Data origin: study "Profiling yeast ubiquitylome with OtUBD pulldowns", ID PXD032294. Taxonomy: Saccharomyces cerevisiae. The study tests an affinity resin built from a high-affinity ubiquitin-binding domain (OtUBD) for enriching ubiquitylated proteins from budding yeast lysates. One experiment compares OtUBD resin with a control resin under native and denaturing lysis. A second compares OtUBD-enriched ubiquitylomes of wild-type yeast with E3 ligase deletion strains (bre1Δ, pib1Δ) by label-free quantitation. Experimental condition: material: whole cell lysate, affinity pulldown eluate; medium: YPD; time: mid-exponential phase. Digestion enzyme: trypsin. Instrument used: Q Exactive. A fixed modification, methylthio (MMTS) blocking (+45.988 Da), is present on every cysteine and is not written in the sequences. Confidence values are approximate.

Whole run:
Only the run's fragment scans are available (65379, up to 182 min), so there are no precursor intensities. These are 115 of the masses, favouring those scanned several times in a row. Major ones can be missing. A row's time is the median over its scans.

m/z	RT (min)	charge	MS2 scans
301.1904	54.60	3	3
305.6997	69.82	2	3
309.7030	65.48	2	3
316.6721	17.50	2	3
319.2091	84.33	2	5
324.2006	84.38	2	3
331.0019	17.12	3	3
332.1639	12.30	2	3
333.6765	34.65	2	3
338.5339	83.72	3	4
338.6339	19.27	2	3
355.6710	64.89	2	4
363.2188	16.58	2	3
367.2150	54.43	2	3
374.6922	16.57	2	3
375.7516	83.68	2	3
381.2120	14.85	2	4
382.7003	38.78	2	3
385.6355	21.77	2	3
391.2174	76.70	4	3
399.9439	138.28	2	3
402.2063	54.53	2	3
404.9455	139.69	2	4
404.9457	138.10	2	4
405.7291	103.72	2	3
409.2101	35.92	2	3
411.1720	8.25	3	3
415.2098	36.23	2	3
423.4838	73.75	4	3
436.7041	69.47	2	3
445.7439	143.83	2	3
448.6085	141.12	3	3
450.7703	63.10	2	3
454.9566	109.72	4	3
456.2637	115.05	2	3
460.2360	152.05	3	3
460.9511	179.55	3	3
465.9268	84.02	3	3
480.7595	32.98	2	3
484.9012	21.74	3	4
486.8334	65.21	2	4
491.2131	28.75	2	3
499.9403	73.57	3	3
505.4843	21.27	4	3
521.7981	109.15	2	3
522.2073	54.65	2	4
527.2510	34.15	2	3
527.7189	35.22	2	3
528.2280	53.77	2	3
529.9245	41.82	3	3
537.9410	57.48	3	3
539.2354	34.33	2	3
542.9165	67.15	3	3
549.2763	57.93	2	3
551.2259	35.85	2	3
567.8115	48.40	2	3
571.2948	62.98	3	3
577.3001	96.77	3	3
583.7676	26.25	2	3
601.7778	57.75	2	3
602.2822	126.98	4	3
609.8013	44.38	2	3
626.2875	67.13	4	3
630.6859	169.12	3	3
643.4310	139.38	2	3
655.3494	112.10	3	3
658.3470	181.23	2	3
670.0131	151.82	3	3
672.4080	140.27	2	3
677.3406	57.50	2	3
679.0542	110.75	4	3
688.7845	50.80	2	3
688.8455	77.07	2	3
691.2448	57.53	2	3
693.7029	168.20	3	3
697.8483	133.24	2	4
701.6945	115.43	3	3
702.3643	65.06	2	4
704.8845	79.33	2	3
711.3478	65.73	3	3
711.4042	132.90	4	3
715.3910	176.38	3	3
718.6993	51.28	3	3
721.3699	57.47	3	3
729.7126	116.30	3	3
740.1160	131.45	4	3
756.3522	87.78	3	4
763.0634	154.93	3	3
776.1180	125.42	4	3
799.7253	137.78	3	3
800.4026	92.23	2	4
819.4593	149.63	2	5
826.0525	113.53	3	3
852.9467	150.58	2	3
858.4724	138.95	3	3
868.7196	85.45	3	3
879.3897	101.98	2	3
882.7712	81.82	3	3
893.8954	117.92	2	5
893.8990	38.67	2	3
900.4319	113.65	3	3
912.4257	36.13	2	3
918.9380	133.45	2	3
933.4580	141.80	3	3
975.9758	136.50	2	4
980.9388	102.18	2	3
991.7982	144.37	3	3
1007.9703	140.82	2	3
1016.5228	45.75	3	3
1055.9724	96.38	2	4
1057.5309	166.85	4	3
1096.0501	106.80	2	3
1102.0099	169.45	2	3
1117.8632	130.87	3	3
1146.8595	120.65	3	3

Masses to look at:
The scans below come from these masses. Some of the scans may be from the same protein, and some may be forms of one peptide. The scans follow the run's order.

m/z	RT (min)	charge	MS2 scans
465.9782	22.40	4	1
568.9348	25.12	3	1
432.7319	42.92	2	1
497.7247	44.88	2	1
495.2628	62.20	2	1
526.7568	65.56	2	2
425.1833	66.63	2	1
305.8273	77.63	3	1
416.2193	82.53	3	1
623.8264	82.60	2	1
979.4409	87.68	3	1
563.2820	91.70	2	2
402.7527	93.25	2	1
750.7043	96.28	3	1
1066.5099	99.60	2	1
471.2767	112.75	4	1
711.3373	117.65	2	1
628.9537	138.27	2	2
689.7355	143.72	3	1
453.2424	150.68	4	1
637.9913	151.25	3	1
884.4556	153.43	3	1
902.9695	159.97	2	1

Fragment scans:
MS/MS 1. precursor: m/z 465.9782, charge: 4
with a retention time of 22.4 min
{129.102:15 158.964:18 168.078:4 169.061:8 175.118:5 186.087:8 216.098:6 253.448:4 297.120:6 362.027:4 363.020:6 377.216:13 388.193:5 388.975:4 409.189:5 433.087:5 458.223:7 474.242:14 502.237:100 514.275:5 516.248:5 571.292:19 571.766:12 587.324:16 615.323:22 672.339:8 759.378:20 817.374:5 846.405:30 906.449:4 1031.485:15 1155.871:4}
Peak labels:
mz,ion
175.118,y1 +R
377.216,y3 +TT
514.275,y4 +H
571.292,y5 +G
672.339,y6 +T
759.378,y7 +S
846.405,y8 +S
1031.485,y10 +GQ
516.248,y10 2+
388.193,b4
502.237,b5 +N
615.323,b6 +I
571.766,y11-NH3 2+
186.087,b4-NH3 2+
474.242,a5
587.324,a6
216.098,int. SQ
Peptide matches:
* RSGSNISQGQSSTGHTTR | 99%
Protein: PAB1-binding protein 1 (PBP1, P53297)

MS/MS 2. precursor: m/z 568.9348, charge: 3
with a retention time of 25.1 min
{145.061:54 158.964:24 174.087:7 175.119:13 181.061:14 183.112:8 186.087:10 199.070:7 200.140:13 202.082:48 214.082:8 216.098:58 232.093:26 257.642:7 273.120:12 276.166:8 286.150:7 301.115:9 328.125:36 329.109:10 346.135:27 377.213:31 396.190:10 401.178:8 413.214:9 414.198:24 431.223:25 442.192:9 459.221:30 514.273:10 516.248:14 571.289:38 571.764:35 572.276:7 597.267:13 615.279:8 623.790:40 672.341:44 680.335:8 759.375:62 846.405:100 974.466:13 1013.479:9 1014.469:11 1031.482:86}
Relative to scan 1, the neutral mass is about 156.10 Da lighter. Recurring here: that scan's y3, y4, y5, y6, y7, y8, y10 and y10 2+. Shifted by that mass: scan 1's b4 to 232.093 (b3 here), b5 to 346.135 (b4 here), b6 to 459.221 (b5 here).
Peak labels:
mz,ion
175.119,y1 +R
276.166,y2 +T
377.213,y3 +T
514.273,y4 +H
257.642,y4 2+
571.289,y5 +G
286.150,y5 2+
672.341,y6 +T
759.375,y7 +S
846.405,y8 +S
974.466,y9 +Q
1031.482,y10 +G
516.248,y10 2+
623.790,y12 2+ +SQ
680.335,y13 2+ +I
145.061,b2 +SG
232.093,b3 +S
346.135,b4 +N
459.221,b5 +I
1013.479,y10-H2O
1014.469,y10-NH3
571.764,y11-NH3 2+
615.279,y12-NH3 2+
214.082,b3-H2O
328.125,b4-H2O
329.109,b4-NH3
442.192,b5-NH3
431.223,a5
174.087,int. SN-CO
186.087,int. QG
202.082,int. SN
216.098,int. SQ
273.120,int. SQG
401.178,int. SQGQ
Peptide matches:
* SGSNISQGQSSTGHTTR | 99%
Protein: PAB1-binding protein 1 (PBP1, P53297)

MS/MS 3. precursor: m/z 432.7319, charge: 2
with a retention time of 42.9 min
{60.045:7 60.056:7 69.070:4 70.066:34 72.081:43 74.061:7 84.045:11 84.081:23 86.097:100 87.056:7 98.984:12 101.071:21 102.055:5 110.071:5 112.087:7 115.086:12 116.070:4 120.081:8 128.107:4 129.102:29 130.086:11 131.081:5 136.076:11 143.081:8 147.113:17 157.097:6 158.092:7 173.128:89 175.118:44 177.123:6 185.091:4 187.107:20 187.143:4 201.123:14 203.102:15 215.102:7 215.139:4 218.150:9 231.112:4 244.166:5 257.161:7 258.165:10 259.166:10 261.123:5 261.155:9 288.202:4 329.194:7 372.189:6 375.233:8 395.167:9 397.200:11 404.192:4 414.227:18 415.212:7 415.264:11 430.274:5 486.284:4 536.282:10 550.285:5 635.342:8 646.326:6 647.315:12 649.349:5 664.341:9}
Peak labels:
mz,ion
147.113,y1 +K
261.155,y2 +N
536.282,y4 +FQ
664.341,y5 +Q
201.123,b2 +SI
129.102,y1-H2O
130.086,y1-NH3
372.189,y3-NH3
647.315,y5-NH3
60.045,a1
173.128,a2
404.192,int. QFQ
84.045,imm(Q-NH3)
84.081,imm(K-NH3)
86.097,imm(L/I)
87.056,imm(N)
101.071,imm(Q)
120.081,imm(F)
Peptide matches:
* SIQFQNK | 45%
* SLQFNQK | 40%
The fragments do not clearly separate these candidates.
Protein: Ribosome biogenesis protein ENP2 (ENP2, P48234), if the peptide is right

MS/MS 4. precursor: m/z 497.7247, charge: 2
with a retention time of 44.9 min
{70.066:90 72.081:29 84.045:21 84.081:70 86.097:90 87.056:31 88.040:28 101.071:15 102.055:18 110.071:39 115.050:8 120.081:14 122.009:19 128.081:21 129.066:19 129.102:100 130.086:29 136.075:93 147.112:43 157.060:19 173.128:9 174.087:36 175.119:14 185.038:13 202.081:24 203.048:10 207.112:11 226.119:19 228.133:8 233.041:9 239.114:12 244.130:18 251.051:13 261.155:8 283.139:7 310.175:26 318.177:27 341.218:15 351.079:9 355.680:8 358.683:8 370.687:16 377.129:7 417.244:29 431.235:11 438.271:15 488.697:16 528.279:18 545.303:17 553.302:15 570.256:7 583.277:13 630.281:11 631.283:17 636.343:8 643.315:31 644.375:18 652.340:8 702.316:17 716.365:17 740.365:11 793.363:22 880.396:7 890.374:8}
Peak labels:
mz,ion
147.112,y1 +K
261.155,y2 +N
318.177,y3 +G
417.244,y4 +V
545.303,y5 +Q
644.375,y6 +V
793.363,y7 +C
880.396,y8 +S
202.081,b2 +NS
351.079,b3 +C
129.102,y1-H2O
130.086,y1-NH3
244.130,y2-NH3
528.279,y5-NH3
87.056,a1
174.087,a2
377.129,int. CVQ
72.081,imm(V)
84.045,imm(Q-NH3)
84.081,imm(K-NH3)
101.071,imm(Q)
Peptide matches:
* NSCVQVGNK | 99%
Protein: Pre-rRNA-processing protein IPI3 (IPI3, P53877)

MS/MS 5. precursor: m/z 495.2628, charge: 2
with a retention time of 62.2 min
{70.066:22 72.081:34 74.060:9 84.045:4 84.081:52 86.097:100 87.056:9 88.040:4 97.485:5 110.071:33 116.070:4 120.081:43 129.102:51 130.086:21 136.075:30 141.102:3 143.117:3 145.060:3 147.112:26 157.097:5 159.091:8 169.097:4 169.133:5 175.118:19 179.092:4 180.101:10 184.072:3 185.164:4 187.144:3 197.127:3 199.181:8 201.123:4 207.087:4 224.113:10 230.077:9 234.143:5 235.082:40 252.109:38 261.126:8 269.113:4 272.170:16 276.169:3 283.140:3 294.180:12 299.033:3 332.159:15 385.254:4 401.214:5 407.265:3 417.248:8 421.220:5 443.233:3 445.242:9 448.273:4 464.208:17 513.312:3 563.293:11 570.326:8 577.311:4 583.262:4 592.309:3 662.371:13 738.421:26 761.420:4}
Peak labels:
mz,ion
147.112,y1 +K
294.180,y2 +F
407.265,y3 +L
570.326,y4 +Y
738.421,y6 +PA
252.109,b2 +NH
583.262,b5 +PAY
129.102,y1-H2O
130.086,y1-NH3
276.169,y2-H2O
235.082,b2-NH3
87.056,a1
224.113,a2
141.102,int. PA-CO
169.097,int. PA
332.159,int. PAY
445.242,int. PAYL
592.309,int. PAYLF
70.066,imm(P)
84.081,imm(K-NH3)
86.097,imm(L/I)
110.071,imm(H)
120.081,imm(F)
136.075,imm(Y)
Peptide matches:
* NHPAYLFK | 98%
Protein: Nucleoporin POM34 (POM34, Q12445)

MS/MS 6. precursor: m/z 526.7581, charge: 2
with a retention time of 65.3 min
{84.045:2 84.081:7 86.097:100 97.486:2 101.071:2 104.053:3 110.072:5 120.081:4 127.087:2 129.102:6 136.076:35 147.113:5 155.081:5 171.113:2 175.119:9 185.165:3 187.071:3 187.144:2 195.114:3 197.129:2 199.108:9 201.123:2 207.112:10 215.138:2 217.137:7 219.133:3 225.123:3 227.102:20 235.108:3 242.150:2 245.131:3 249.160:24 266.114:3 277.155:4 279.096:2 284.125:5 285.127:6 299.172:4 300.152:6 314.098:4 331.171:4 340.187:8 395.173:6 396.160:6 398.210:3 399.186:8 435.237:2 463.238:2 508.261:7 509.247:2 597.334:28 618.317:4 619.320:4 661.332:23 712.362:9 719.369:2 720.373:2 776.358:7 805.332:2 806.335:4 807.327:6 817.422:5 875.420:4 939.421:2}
Peak labels:
mz,ion
175.119,y1 +R
435.237,y3 +LM[Oxidation]
661.332,y5 +PE
331.171,y5 2+
776.358,y6 +D
939.421,y7 +Y
277.155,b2 +IY
597.334,y5-CH4SO
299.172,y5-CH4SO 2+
712.362,y6-CH4SO
875.420,y7-CH4SO
249.160,a2
199.108,int. PE-CO
227.102,int. PE
279.096,int. YD
340.187,int. PEL
84.045,imm(E-H2O)
86.097,imm(L/I)
104.053,imm(M)
136.076,imm(Y)
Peptide matches:
* IYDPELM[Oxidation]R | 99%
Protein: Leu/Val/Ile amino-acid permease (BAP2, P38084)

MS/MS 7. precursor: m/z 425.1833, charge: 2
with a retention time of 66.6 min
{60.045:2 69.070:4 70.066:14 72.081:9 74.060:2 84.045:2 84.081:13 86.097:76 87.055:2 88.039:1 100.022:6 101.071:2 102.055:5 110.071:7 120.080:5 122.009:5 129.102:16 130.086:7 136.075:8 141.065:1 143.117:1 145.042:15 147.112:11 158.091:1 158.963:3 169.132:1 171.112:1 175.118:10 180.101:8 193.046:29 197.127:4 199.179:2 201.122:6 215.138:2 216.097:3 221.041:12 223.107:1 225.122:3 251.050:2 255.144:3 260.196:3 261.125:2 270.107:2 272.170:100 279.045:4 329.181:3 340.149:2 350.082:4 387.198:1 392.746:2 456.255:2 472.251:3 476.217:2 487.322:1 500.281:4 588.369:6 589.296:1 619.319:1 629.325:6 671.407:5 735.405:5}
Peak labels:
mz,ion
175.118,y1 +R
272.170,y2 +P
387.198,y3 +D
500.281,y4 +L
629.325,y5 +E
221.041,b2 +AC
350.082,b3 +E
158.091,y1-NH3
255.144,y2-NH3
193.046,a2
251.050,int. CE-CO
279.045,int. CE
70.066,imm(P)
84.045,imm(E-H2O)
86.097,imm(L/I)
88.039,imm(D)
102.055,imm(E)
Peptide matches:
* ACELDPR | 99%
Protein: Protein TOM71 (TOM71, P38825)

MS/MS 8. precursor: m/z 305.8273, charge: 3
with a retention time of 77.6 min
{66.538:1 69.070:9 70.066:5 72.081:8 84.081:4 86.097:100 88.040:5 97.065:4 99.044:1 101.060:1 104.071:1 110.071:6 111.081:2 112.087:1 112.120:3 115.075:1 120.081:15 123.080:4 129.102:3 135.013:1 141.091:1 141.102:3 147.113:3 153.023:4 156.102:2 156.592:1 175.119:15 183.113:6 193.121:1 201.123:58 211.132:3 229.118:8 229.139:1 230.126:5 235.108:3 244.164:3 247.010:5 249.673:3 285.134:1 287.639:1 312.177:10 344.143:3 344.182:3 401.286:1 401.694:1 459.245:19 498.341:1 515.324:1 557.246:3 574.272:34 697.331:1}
Peak labels:
mz,ion
175.119,y1 +R
312.177,y2 +H
156.592,y2 2+
459.245,y3 +F
230.126,y3 2+
574.272,y4 +D
287.639,y4 2+
344.182,y5 2+ +L
401.694,y6 2+ +D
229.118,b2 +ID
557.246,y4-NH3
201.123,a2
285.134,int. FH
344.143,int. DLD
86.097,imm(L/I)
88.040,imm(D)
110.071,imm(H)
112.087,imm(R-NH3)
120.081,imm(F)
Peptide matches:
* IDLDFHR | 99%
Protein: Leu/Val/Ile amino-acid permease (BAP2, P38084) (or a close relative)

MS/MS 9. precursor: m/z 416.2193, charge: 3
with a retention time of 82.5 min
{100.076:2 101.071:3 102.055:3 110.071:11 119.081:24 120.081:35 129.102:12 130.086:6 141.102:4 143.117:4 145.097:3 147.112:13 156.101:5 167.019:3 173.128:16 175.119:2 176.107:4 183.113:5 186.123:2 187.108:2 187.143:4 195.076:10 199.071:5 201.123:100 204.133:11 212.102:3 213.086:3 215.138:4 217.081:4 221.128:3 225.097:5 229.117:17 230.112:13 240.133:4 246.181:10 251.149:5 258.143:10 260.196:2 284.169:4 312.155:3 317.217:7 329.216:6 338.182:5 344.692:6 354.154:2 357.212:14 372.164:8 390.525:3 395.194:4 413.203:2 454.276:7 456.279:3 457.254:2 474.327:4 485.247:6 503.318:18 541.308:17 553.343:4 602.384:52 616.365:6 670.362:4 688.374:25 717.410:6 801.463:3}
Peak labels:
mz,ion
147.112,y1 +K
204.133,y2 +G
317.217,y3 +I
454.276,y4 +H
541.308,y5 +S
688.374,y6 +F
344.692,y6 2+
801.463,y7 +I
230.112,b2 +TQ
129.102,y1-H2O
130.086,y1-NH3
186.123,y2-H2O
187.108,y2-NH3
670.362,y6-H2O
212.102,b2-H2O
213.086,b2-NH3
338.182,int. SHI
354.154,int. FSH-H2O
372.164,int. FSH
485.247,int. IFSH
101.071,imm(Q)
102.055,imm(E)
110.071,imm(H)
120.081,imm(F)
Peptide matches:
* TQESIFSHIGK | 99%
Protein: Pre-rRNA-processing protein IPI3 (IPI3, P53877)

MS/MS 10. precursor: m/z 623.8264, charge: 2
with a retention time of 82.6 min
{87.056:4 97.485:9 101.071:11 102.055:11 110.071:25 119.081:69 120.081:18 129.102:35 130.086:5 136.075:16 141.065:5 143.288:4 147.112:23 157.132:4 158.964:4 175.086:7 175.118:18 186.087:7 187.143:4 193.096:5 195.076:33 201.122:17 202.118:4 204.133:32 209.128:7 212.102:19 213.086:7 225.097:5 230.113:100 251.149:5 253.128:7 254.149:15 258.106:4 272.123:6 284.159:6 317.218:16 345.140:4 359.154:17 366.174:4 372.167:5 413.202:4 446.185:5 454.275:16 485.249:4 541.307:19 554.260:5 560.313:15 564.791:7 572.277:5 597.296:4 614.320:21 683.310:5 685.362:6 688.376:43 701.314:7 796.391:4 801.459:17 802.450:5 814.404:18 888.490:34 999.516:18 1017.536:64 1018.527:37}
Same neutral mass as scan 9, in a different charge state and at about the same time. Recurring here: scan 9's b2, y1, y2, y3, y4, y5, y6 and y7.
Peak labels:
mz,ion
147.112,y1 +K
204.133,y2 +G
317.218,y3 +I
454.275,y4 +H
541.307,y5 +S
688.376,y6 +F
801.459,y7 +I
888.490,y8 +S
1017.536,y9 +E
230.113,b2 +TQ
359.154,b3 +E
446.185,b4 +S
129.102,y1-H2O
130.086,y1-NH3
999.516,y9-H2O
564.791,y10-NH3 2+
212.102,b2-H2O
213.086,b2-NH3
202.118,a2
201.122,int. SI
225.097,int. SH
251.149,int. HI
258.106,int. QE
345.140,int. QES
372.167,int. FSH
485.249,int. IFSH
101.071,imm(Q)
102.055,imm(E)
110.071,imm(H)
120.081,imm(F)
Peptide matches:
* TQESIFSHIGK | 99%
Protein: Pre-rRNA-processing protein IPI3 (IPI3, P53877)

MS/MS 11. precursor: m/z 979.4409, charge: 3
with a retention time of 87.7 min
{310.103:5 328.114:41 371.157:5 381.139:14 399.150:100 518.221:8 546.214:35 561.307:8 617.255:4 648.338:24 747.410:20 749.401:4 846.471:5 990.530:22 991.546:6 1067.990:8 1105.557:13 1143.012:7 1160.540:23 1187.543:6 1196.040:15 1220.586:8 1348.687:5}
Peak labels:
mz,ion
561.307,y5
648.338,y6 +S
747.410,y7 +V
846.471,y8 +V
990.530,y10 +GS
1105.557,y11 +D
1220.586,y12 +D
1348.687,y13 +K
1067.990,y20 2+
1160.540,y22 2+ +GQ
1196.040,y23 2+ +A
328.114,b3 +[Gln->pyro-Glu]-QSE
399.150,b4 +A
546.214,b5 +F
617.255,b6 +A
1187.543,y23-NH3 2+
310.103,b3-H2O
381.139,b4-H2O
371.157,a4
518.221,a5
Peptide matches:
* [Gln->pyro-Glu]-QSEAFAGQNEDEADLKDDGSVVSGSNKR | 90%
Protein: Protein TOM71 (TOM71, P38825)

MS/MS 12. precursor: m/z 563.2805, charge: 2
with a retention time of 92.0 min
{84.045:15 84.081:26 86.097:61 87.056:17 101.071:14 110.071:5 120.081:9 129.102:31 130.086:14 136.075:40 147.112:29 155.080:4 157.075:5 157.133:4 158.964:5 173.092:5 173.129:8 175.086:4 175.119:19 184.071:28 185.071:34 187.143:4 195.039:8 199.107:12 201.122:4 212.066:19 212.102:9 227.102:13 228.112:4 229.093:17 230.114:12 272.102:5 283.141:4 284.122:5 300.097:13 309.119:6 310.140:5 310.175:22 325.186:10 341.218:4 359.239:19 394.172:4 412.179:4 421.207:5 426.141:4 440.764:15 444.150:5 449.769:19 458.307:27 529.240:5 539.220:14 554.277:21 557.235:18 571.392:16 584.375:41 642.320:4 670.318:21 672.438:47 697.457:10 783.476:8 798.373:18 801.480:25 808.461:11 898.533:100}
Peak labels: none made
Peptide matches: unknown

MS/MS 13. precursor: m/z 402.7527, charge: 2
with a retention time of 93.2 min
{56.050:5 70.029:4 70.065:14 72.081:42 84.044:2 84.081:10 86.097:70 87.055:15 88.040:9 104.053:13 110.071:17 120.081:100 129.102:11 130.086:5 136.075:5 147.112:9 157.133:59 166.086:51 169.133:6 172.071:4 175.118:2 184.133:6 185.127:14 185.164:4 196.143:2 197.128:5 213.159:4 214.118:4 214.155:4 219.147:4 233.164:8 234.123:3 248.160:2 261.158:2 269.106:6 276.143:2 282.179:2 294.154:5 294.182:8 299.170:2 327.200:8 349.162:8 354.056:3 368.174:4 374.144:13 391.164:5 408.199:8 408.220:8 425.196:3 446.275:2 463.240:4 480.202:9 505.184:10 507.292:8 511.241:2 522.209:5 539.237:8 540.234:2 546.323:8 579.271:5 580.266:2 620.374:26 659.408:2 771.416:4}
Peak labels:
mz,ion
147.112,y1 +K
294.182,y2 +F
408.220,y3 +N
507.292,y4 +V
620.374,y5 +L
185.127,b2 +AI
129.102,y1-H2O
130.086,y1-NH3
157.133,a2
185.164,int. LV-CO
213.159,int. LV
214.118,int. VN
327.200,int. LVN
72.081,imm(V)
84.081,imm(K-NH3)
86.097,imm(L/I)
87.055,imm(N)
120.081,imm(F)
Peptide matches:
* AILVNFK | 98%
Protein: Periodic tryptophan protein 2 (PWP2, P25635)

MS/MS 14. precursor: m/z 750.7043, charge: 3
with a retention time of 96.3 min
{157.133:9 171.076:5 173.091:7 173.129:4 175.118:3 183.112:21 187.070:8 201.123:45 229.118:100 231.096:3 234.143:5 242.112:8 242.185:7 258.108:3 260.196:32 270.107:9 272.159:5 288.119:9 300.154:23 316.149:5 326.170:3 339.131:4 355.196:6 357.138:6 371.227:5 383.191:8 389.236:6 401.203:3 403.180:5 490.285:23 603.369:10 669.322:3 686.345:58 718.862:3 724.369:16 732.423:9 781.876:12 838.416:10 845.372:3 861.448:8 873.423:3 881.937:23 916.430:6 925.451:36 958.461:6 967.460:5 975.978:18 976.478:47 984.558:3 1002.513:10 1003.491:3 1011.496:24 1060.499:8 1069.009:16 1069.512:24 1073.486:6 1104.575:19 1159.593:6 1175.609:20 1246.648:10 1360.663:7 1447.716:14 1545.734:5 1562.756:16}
Peak labels:
mz,ion
260.196,y2 +LK
389.236,y3 +E
490.285,y4 +T
603.369,y5 +I
861.448,y7 +EE
976.478,y8 +D
1104.575,y9 +K
1175.609,y10 +A
1246.648,y11 +A
1447.716,y13 +SN
724.369,y13 2+
1562.756,y14 +D
781.876,y14 2+
838.416,y15 2+ +L
881.937,y16 2+ +S
925.451,y17 2+ +S
975.978,y18 2+ +T
1011.496,y19 2+ +A
1069.009,y20 2+ +D
229.118,b2 +ID
300.154,b3 +A
401.203,b4 +T
242.185,y2-H2O
371.227,y3-H2O
958.461,y8-H2O
1545.734,y14-NH3
873.423,y16-NH3 2+
967.460,y18-NH3 2+
1060.499,y20-NH3 2+
383.191,b4-H2O
201.123,a2
272.159,a3
173.091,int. AT
187.070,int. DA
231.096,int. TE
270.107,int. DAT-H2O
288.119,int. DAT
316.149,int. SLD
403.180,int. SSLD
1069.512,y20 2+ 13C
Peptide matches:
* IDATSSLDSNAAKDEEITELK | 99%
Protein: Pre-rRNA-processing protein IPI3 (IPI3, P53877)

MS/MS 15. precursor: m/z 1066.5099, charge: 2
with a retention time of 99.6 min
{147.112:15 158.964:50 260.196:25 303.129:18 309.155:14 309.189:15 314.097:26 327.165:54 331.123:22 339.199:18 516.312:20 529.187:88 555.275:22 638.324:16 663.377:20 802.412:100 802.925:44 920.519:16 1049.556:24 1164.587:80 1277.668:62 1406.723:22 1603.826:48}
Peak labels:
mz,ion
147.112,y1 +K
260.196,y2 +I
516.312,y5 +NAA
663.377,y6 +F
920.519,y8 +EK
1049.556,y9 +E
1164.587,y10 +D
1277.668,y11 +L
1603.826,y14 +PTQ
802.412,y14 2+
529.187,b5
303.129,int. SSQ
309.155,int. PTQ-H2O
327.165,int. PTQ
331.123,int. SQD
555.275,int. PTQLD
Peptide matches:
* [Gln->pyro-Glu]-QSSQDPTQLDEEKFNAAIK | 99%
Protein: Protein TOM71 (TOM71, P38825)

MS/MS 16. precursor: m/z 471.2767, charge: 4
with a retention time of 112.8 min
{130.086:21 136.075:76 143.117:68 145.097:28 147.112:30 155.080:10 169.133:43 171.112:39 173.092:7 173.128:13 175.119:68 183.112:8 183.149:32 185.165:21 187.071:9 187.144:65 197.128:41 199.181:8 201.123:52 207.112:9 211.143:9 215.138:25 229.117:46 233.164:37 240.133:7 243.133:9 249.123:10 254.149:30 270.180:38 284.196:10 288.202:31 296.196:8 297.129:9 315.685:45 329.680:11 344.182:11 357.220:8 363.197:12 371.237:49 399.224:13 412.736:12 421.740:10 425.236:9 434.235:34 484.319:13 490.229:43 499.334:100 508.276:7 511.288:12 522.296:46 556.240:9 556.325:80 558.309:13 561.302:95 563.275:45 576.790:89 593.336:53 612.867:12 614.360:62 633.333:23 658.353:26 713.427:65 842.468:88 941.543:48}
Peak labels:
mz,ion
175.119,y1 +R
371.237,y3 +PV
499.334,y4 +K
614.360,y5 +D
713.427,y6 +V
357.220,y6 2+
842.468,y7 +E
421.740,y7 2+
556.325,y10 2+ +GIV
612.867,y11 2+ +I
561.302,b5
658.353,b6 +P
329.680,b6 2+
941.543,b9 +IGI
412.736,y7-H2O 2+
211.143,b2-NH3
270.180,int. GIV
284.196,int. IGI
399.224,int. GIVE
Peptide matches:
* VKGEFPIGIVEVDKPVR | 99%
Protein: Bifunctional protein RIB2 (RIB2, Q12362)

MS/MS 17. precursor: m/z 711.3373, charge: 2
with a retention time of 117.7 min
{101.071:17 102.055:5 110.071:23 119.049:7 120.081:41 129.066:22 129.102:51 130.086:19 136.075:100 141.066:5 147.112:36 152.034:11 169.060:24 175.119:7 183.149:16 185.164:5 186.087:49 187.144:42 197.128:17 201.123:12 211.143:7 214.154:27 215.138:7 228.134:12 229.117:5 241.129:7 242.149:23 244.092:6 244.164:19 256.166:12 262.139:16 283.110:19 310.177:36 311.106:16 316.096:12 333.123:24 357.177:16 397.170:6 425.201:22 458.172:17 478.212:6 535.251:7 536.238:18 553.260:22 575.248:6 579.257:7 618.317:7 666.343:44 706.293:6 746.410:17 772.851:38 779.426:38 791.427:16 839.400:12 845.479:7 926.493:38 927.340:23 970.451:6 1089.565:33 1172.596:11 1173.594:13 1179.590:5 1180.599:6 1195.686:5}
Peak labels:
mz,ion
147.112,y1 +K
310.177,y2 +Y
425.201,y3 +D
553.260,y4 +Q
666.343,y5 +L
779.426,y6 +I
926.493,y7 +F
1089.565,y8 +Y
186.087,b2 +GQ
333.123,b3 +M[Oxidation]
129.102,y1-H2O
130.086,y1-NH3
535.251,y4-H2O
536.238,y4-NH3
1172.596,y9-CH4SO
169.060,b2-NH3
316.096,b3-NH3
579.257,b5-CH4SO
214.154,int. LQ-CO
242.149,int. LQ
244.092,int. QD
283.110,int. M[Oxidation]Y-CO
311.106,int. M[Oxidation]Y
357.177,int. LQD
458.172,int. M[Oxidation]YF
101.071,imm(Q)
120.081,imm(F)
136.075,imm(Y)
1173.594,y9-CH4SO 13C
Peptide matches:
* GQM[Oxidation]YFILQDYK | 90%
Protein: Protein TOM71 (TOM71, P38825)

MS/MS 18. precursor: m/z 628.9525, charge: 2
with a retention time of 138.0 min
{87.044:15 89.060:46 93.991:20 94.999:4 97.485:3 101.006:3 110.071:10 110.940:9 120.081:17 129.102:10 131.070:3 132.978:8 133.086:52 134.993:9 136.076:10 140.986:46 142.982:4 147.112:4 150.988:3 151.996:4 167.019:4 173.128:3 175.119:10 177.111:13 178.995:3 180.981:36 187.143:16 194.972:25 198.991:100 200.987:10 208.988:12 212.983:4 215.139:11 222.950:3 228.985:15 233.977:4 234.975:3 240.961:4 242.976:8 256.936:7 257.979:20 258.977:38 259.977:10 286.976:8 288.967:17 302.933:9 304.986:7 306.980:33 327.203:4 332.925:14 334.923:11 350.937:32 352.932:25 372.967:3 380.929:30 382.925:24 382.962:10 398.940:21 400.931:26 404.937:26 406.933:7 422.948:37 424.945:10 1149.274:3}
Peak labels: none made
Peptide matches: not identified

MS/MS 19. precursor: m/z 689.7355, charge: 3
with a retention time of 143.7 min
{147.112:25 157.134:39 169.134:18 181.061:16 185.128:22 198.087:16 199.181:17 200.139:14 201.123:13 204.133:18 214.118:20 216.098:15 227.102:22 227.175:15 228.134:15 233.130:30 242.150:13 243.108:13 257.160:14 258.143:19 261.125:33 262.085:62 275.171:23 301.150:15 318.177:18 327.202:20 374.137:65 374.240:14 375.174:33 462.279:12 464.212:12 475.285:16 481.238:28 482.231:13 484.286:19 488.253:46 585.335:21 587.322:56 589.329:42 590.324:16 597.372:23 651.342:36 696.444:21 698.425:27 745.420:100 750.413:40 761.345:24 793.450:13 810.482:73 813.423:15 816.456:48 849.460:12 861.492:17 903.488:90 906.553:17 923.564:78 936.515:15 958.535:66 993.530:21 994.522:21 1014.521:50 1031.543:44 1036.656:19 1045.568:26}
Peak labels:
mz,ion
147.112,y1 +K
275.171,y2 +Q
374.240,y3 +V
475.285,y4 +T
589.329,y5 +N
745.420,y7 +GV
816.456,y8 +A
903.488,y9 +S
1031.543,y10 +Q
484.286,b5
597.372,b6 +I
696.444,b7 +V
810.482,b8 +N
923.564,b9 +L
1036.656,b10 +L
257.160,y2-H2O
258.143,y2-NH3
1014.521,y10-NH3
793.450,b8-NH3
157.134,int. AI-CO
185.128,int. AI
198.087,int. QS-H2O
199.181,int. LL-CO
200.139,int. NL-CO
201.123,int. TV
214.118,int. VN
216.098,int. QS
227.175,int. LL
228.134,int. NL
242.150,int. LQ
243.108,int. GNA
327.202,int. IVN
Peptide matches:
* LKGNAIVNLLQSAGVNTVQK | 99%
Protein: Pre-rRNA-processing protein IPI3 (IPI3, P53877)

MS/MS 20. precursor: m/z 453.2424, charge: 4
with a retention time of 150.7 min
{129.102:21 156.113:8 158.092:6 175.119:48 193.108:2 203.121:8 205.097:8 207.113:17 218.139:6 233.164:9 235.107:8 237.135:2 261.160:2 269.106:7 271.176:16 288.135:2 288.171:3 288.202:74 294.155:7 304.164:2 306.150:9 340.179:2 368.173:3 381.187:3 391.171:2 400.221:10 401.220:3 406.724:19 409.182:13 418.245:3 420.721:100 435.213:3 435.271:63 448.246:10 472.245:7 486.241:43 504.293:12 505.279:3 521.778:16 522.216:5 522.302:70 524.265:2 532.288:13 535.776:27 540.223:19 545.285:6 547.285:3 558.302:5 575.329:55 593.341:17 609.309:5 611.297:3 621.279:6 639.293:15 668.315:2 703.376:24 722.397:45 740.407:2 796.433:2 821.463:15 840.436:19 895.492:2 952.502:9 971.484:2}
Peak labels:
mz,ion
175.119,y1 +R
288.202,y2 +I
435.271,y3 +F
218.139,y3 2+
593.341,y5 +GT
418.245,y7 2+ +NK
235.107,b2 +FS
609.309,b11 2+
158.092,y1-NH3
271.176,y2-NH3
575.329,y5-H2O
288.171,y5-H2O 2+
207.113,a2
Peptide matches:
* FSSAKEPIDNKGTFIR | 90%
Protein: Uncharacterized protein YNL108C (YNL108C, P53929)

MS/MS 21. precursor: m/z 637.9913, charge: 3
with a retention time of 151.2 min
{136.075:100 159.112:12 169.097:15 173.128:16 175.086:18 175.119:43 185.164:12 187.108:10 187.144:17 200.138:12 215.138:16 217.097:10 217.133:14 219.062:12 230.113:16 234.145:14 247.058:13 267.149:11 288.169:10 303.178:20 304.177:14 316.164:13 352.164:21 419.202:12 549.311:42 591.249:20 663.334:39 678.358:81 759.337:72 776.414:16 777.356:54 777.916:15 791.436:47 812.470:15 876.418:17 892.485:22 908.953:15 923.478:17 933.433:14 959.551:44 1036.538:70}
Peak labels:
mz,ion
175.119,y1 +R
549.311,y4 +NIF
678.358,y5 +E
791.436,y6 +L
892.485,y7 +T
1036.538,y9 +GS
304.177,b2 +FR
419.202,b3 +N[Deamidated]
591.249,b5 +GD
777.356,b7 +VS
876.418,b8 +V
933.433,b9 +G
759.337,b7-H2O
159.112,int. VS-CO
169.097,int. VS-H2O
187.108,int. VS
187.144,int. TL-CO
215.138,int. TL
Peptide matches:
* FRN[Deamidated]GDVSVGSTLENIFR | 98%
Protein: Peptidyl-prolyl cis-trans isomerase CPR4 (CPR4, P25334)

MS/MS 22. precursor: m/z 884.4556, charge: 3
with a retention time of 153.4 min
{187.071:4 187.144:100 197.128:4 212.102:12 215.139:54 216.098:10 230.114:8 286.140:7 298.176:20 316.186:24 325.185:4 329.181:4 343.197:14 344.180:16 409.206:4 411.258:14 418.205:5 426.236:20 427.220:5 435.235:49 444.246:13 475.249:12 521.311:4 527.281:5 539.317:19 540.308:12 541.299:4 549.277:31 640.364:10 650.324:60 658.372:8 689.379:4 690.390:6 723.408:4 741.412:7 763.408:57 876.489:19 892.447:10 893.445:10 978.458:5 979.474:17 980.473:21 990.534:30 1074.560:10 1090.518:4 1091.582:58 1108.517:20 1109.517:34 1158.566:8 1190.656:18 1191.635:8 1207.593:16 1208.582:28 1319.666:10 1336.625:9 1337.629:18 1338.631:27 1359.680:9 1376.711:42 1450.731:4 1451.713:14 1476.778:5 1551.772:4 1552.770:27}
Peak labels:
mz,ion
435.235,y3 +PYR
549.277,y4 +N
650.324,y5 +T
763.408,y6 +L
876.489,y7 +L
990.534,y8 +N
1091.582,y9 +T
1190.656,y10 +V
1376.711,y12 +GE
215.139,b2 +TI
343.197,b3 +Q
444.246,b4 +T
658.372,b6 +LT
418.205,y3-NH3
1074.560,y9-NH3
1359.680,y12-NH3
197.128,b2-H2O
325.185,b3-H2O
426.236,b4-H2O
427.220,b4-NH3
539.317,b5-H2O
640.364,b6-H2O
741.412,b7-H2O
1158.566,b11-H2O
187.144,a2
187.071,int. GE
212.102,int. NP
216.098,int. SQ
230.114,int. QT
286.140,int. VGE
298.176,int. TLT-H2O
316.186,int. TLT
329.181,int. TNL
Peptide matches:
* TIQTLTTSQDSVGEVTNLLTNPYR | 99%
Protein: Pre-rRNA-processing protein IPI3 (IPI3, P53877)

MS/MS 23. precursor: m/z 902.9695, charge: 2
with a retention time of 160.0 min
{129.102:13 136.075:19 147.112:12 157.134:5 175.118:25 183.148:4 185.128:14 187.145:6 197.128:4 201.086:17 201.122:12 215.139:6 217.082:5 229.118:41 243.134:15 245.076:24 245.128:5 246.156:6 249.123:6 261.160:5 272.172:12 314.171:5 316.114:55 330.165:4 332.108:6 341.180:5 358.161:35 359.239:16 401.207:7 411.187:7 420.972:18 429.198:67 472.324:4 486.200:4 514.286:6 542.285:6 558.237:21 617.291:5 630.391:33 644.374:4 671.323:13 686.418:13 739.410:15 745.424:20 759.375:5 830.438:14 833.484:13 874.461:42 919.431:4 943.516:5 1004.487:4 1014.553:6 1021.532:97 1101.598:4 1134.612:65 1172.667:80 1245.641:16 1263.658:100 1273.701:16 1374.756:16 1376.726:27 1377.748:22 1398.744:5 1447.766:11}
Peak labels:
mz,ion
175.118,y1 +R
246.156,y2 +A
359.239,y3 +L
472.324,y4 +I
630.391,y6 +SA
745.424,y7 +D
874.461,y8 +E
1021.532,y9 +F
1134.612,y10 +L
1263.658,y11 +E
1447.766,y13 +AI
229.118,b2 +ID
358.161,b3 +E
429.198,b4 +A
542.285,b5 +I
671.323,b6 +E
1245.641,y11-H2O
411.187,b4-H2O
201.122,a2
330.165,a3
514.286,a5
157.134,int. AI-CO
185.128,int. AI
201.086,int. EA
215.139,int. IE-CO
217.082,int. DE-CO
243.134,int. IE
245.076,int. DE
261.160,int. LF
314.171,int. EAI
316.114,int. DEA
332.108,int. EDS
Peptide matches:
* IDEAIELFEDSAILAR | 99%
Protein: Protein TOM71 (TOM71, P38825)

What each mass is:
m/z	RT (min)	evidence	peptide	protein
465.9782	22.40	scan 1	RSGSNISQGQSSTGHTTR	PBP1
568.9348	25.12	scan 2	SGSNISQGQSSTGHTTR	PBP1
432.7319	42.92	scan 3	SIQFQNK (only a guess)	ENP2, if the peptide is right
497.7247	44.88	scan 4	NSCVQVGNK	IPI3
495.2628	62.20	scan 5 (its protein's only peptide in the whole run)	NHPAYLFK	POM34 (rests on one peptide)
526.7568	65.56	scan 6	IYDPELM[Oxidation]R	BAP2
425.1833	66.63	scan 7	ACELDPR	TOM71
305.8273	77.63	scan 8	IDLDFHR	BAP2 (or a close relative)
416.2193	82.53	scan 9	TQESIFSHIGK	IPI3
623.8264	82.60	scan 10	TQESIFSHIGK	IPI3
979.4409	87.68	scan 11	[Gln->pyro-Glu]-QSEAFAGQNEDEADLKDDGSVVSGSNKR	TOM71
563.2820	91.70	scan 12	unassigned	-
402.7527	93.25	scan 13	AILVNFK	PWP2
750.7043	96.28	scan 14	IDATSSLDSNAAKDEEITELK	IPI3
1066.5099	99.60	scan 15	[Gln->pyro-Glu]-QSSQDPTQLDEEKFNAAIK	TOM71
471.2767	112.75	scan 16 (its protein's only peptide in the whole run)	VKGEFPIGIVEVDKPVR	RIB2 (rests on one peptide)
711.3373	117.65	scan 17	GQM[Oxidation]YFILQDYK	TOM71
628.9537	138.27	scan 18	unassigned	-
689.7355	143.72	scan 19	LKGNAIVNLLQSAGVNTVQK	IPI3
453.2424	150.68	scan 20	FSSAKEPIDNKGTFIR	YNL108C
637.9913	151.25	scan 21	FRN[Deamidated]GDVSVGSTLENIFR	CPR4
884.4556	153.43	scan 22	TIQTLTTSQDSVGEVTNLLTNPYR	IPI3
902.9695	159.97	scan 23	IDEAIELFEDSAILAR	TOM71

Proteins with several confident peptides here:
- Scans 1 and 2: 2 peptides of PAB1-binding protein 1 (PBP1, P53297). These scans cover residues 450-467 of its 722 residues.
- Scans 4, 9, 10, 14, 19 and 22: 5 peptides of Pre-rRNA-processing protein IPI3 (IPI3, P53877). These scans cover residues 35-43, 289-308, 381-404, 482-492 and 504-524 of its 555 residues.
- Scans 6 and 8: 2 peptides of Leu/Val/Ile amino-acid permease (BAP2, P38084). These scans cover residues 570-576 and 578-585 of its 609 residues. 1 of the peptides could also come from a close relative.
- Scans 7, 11, 15, 17 and 23: 5 peptides of Protein TOM71 (TOM71, P38825). These scans cover residues 54-81, 419-429, 533-551, 556-562 and 580-595 of its 639 residues.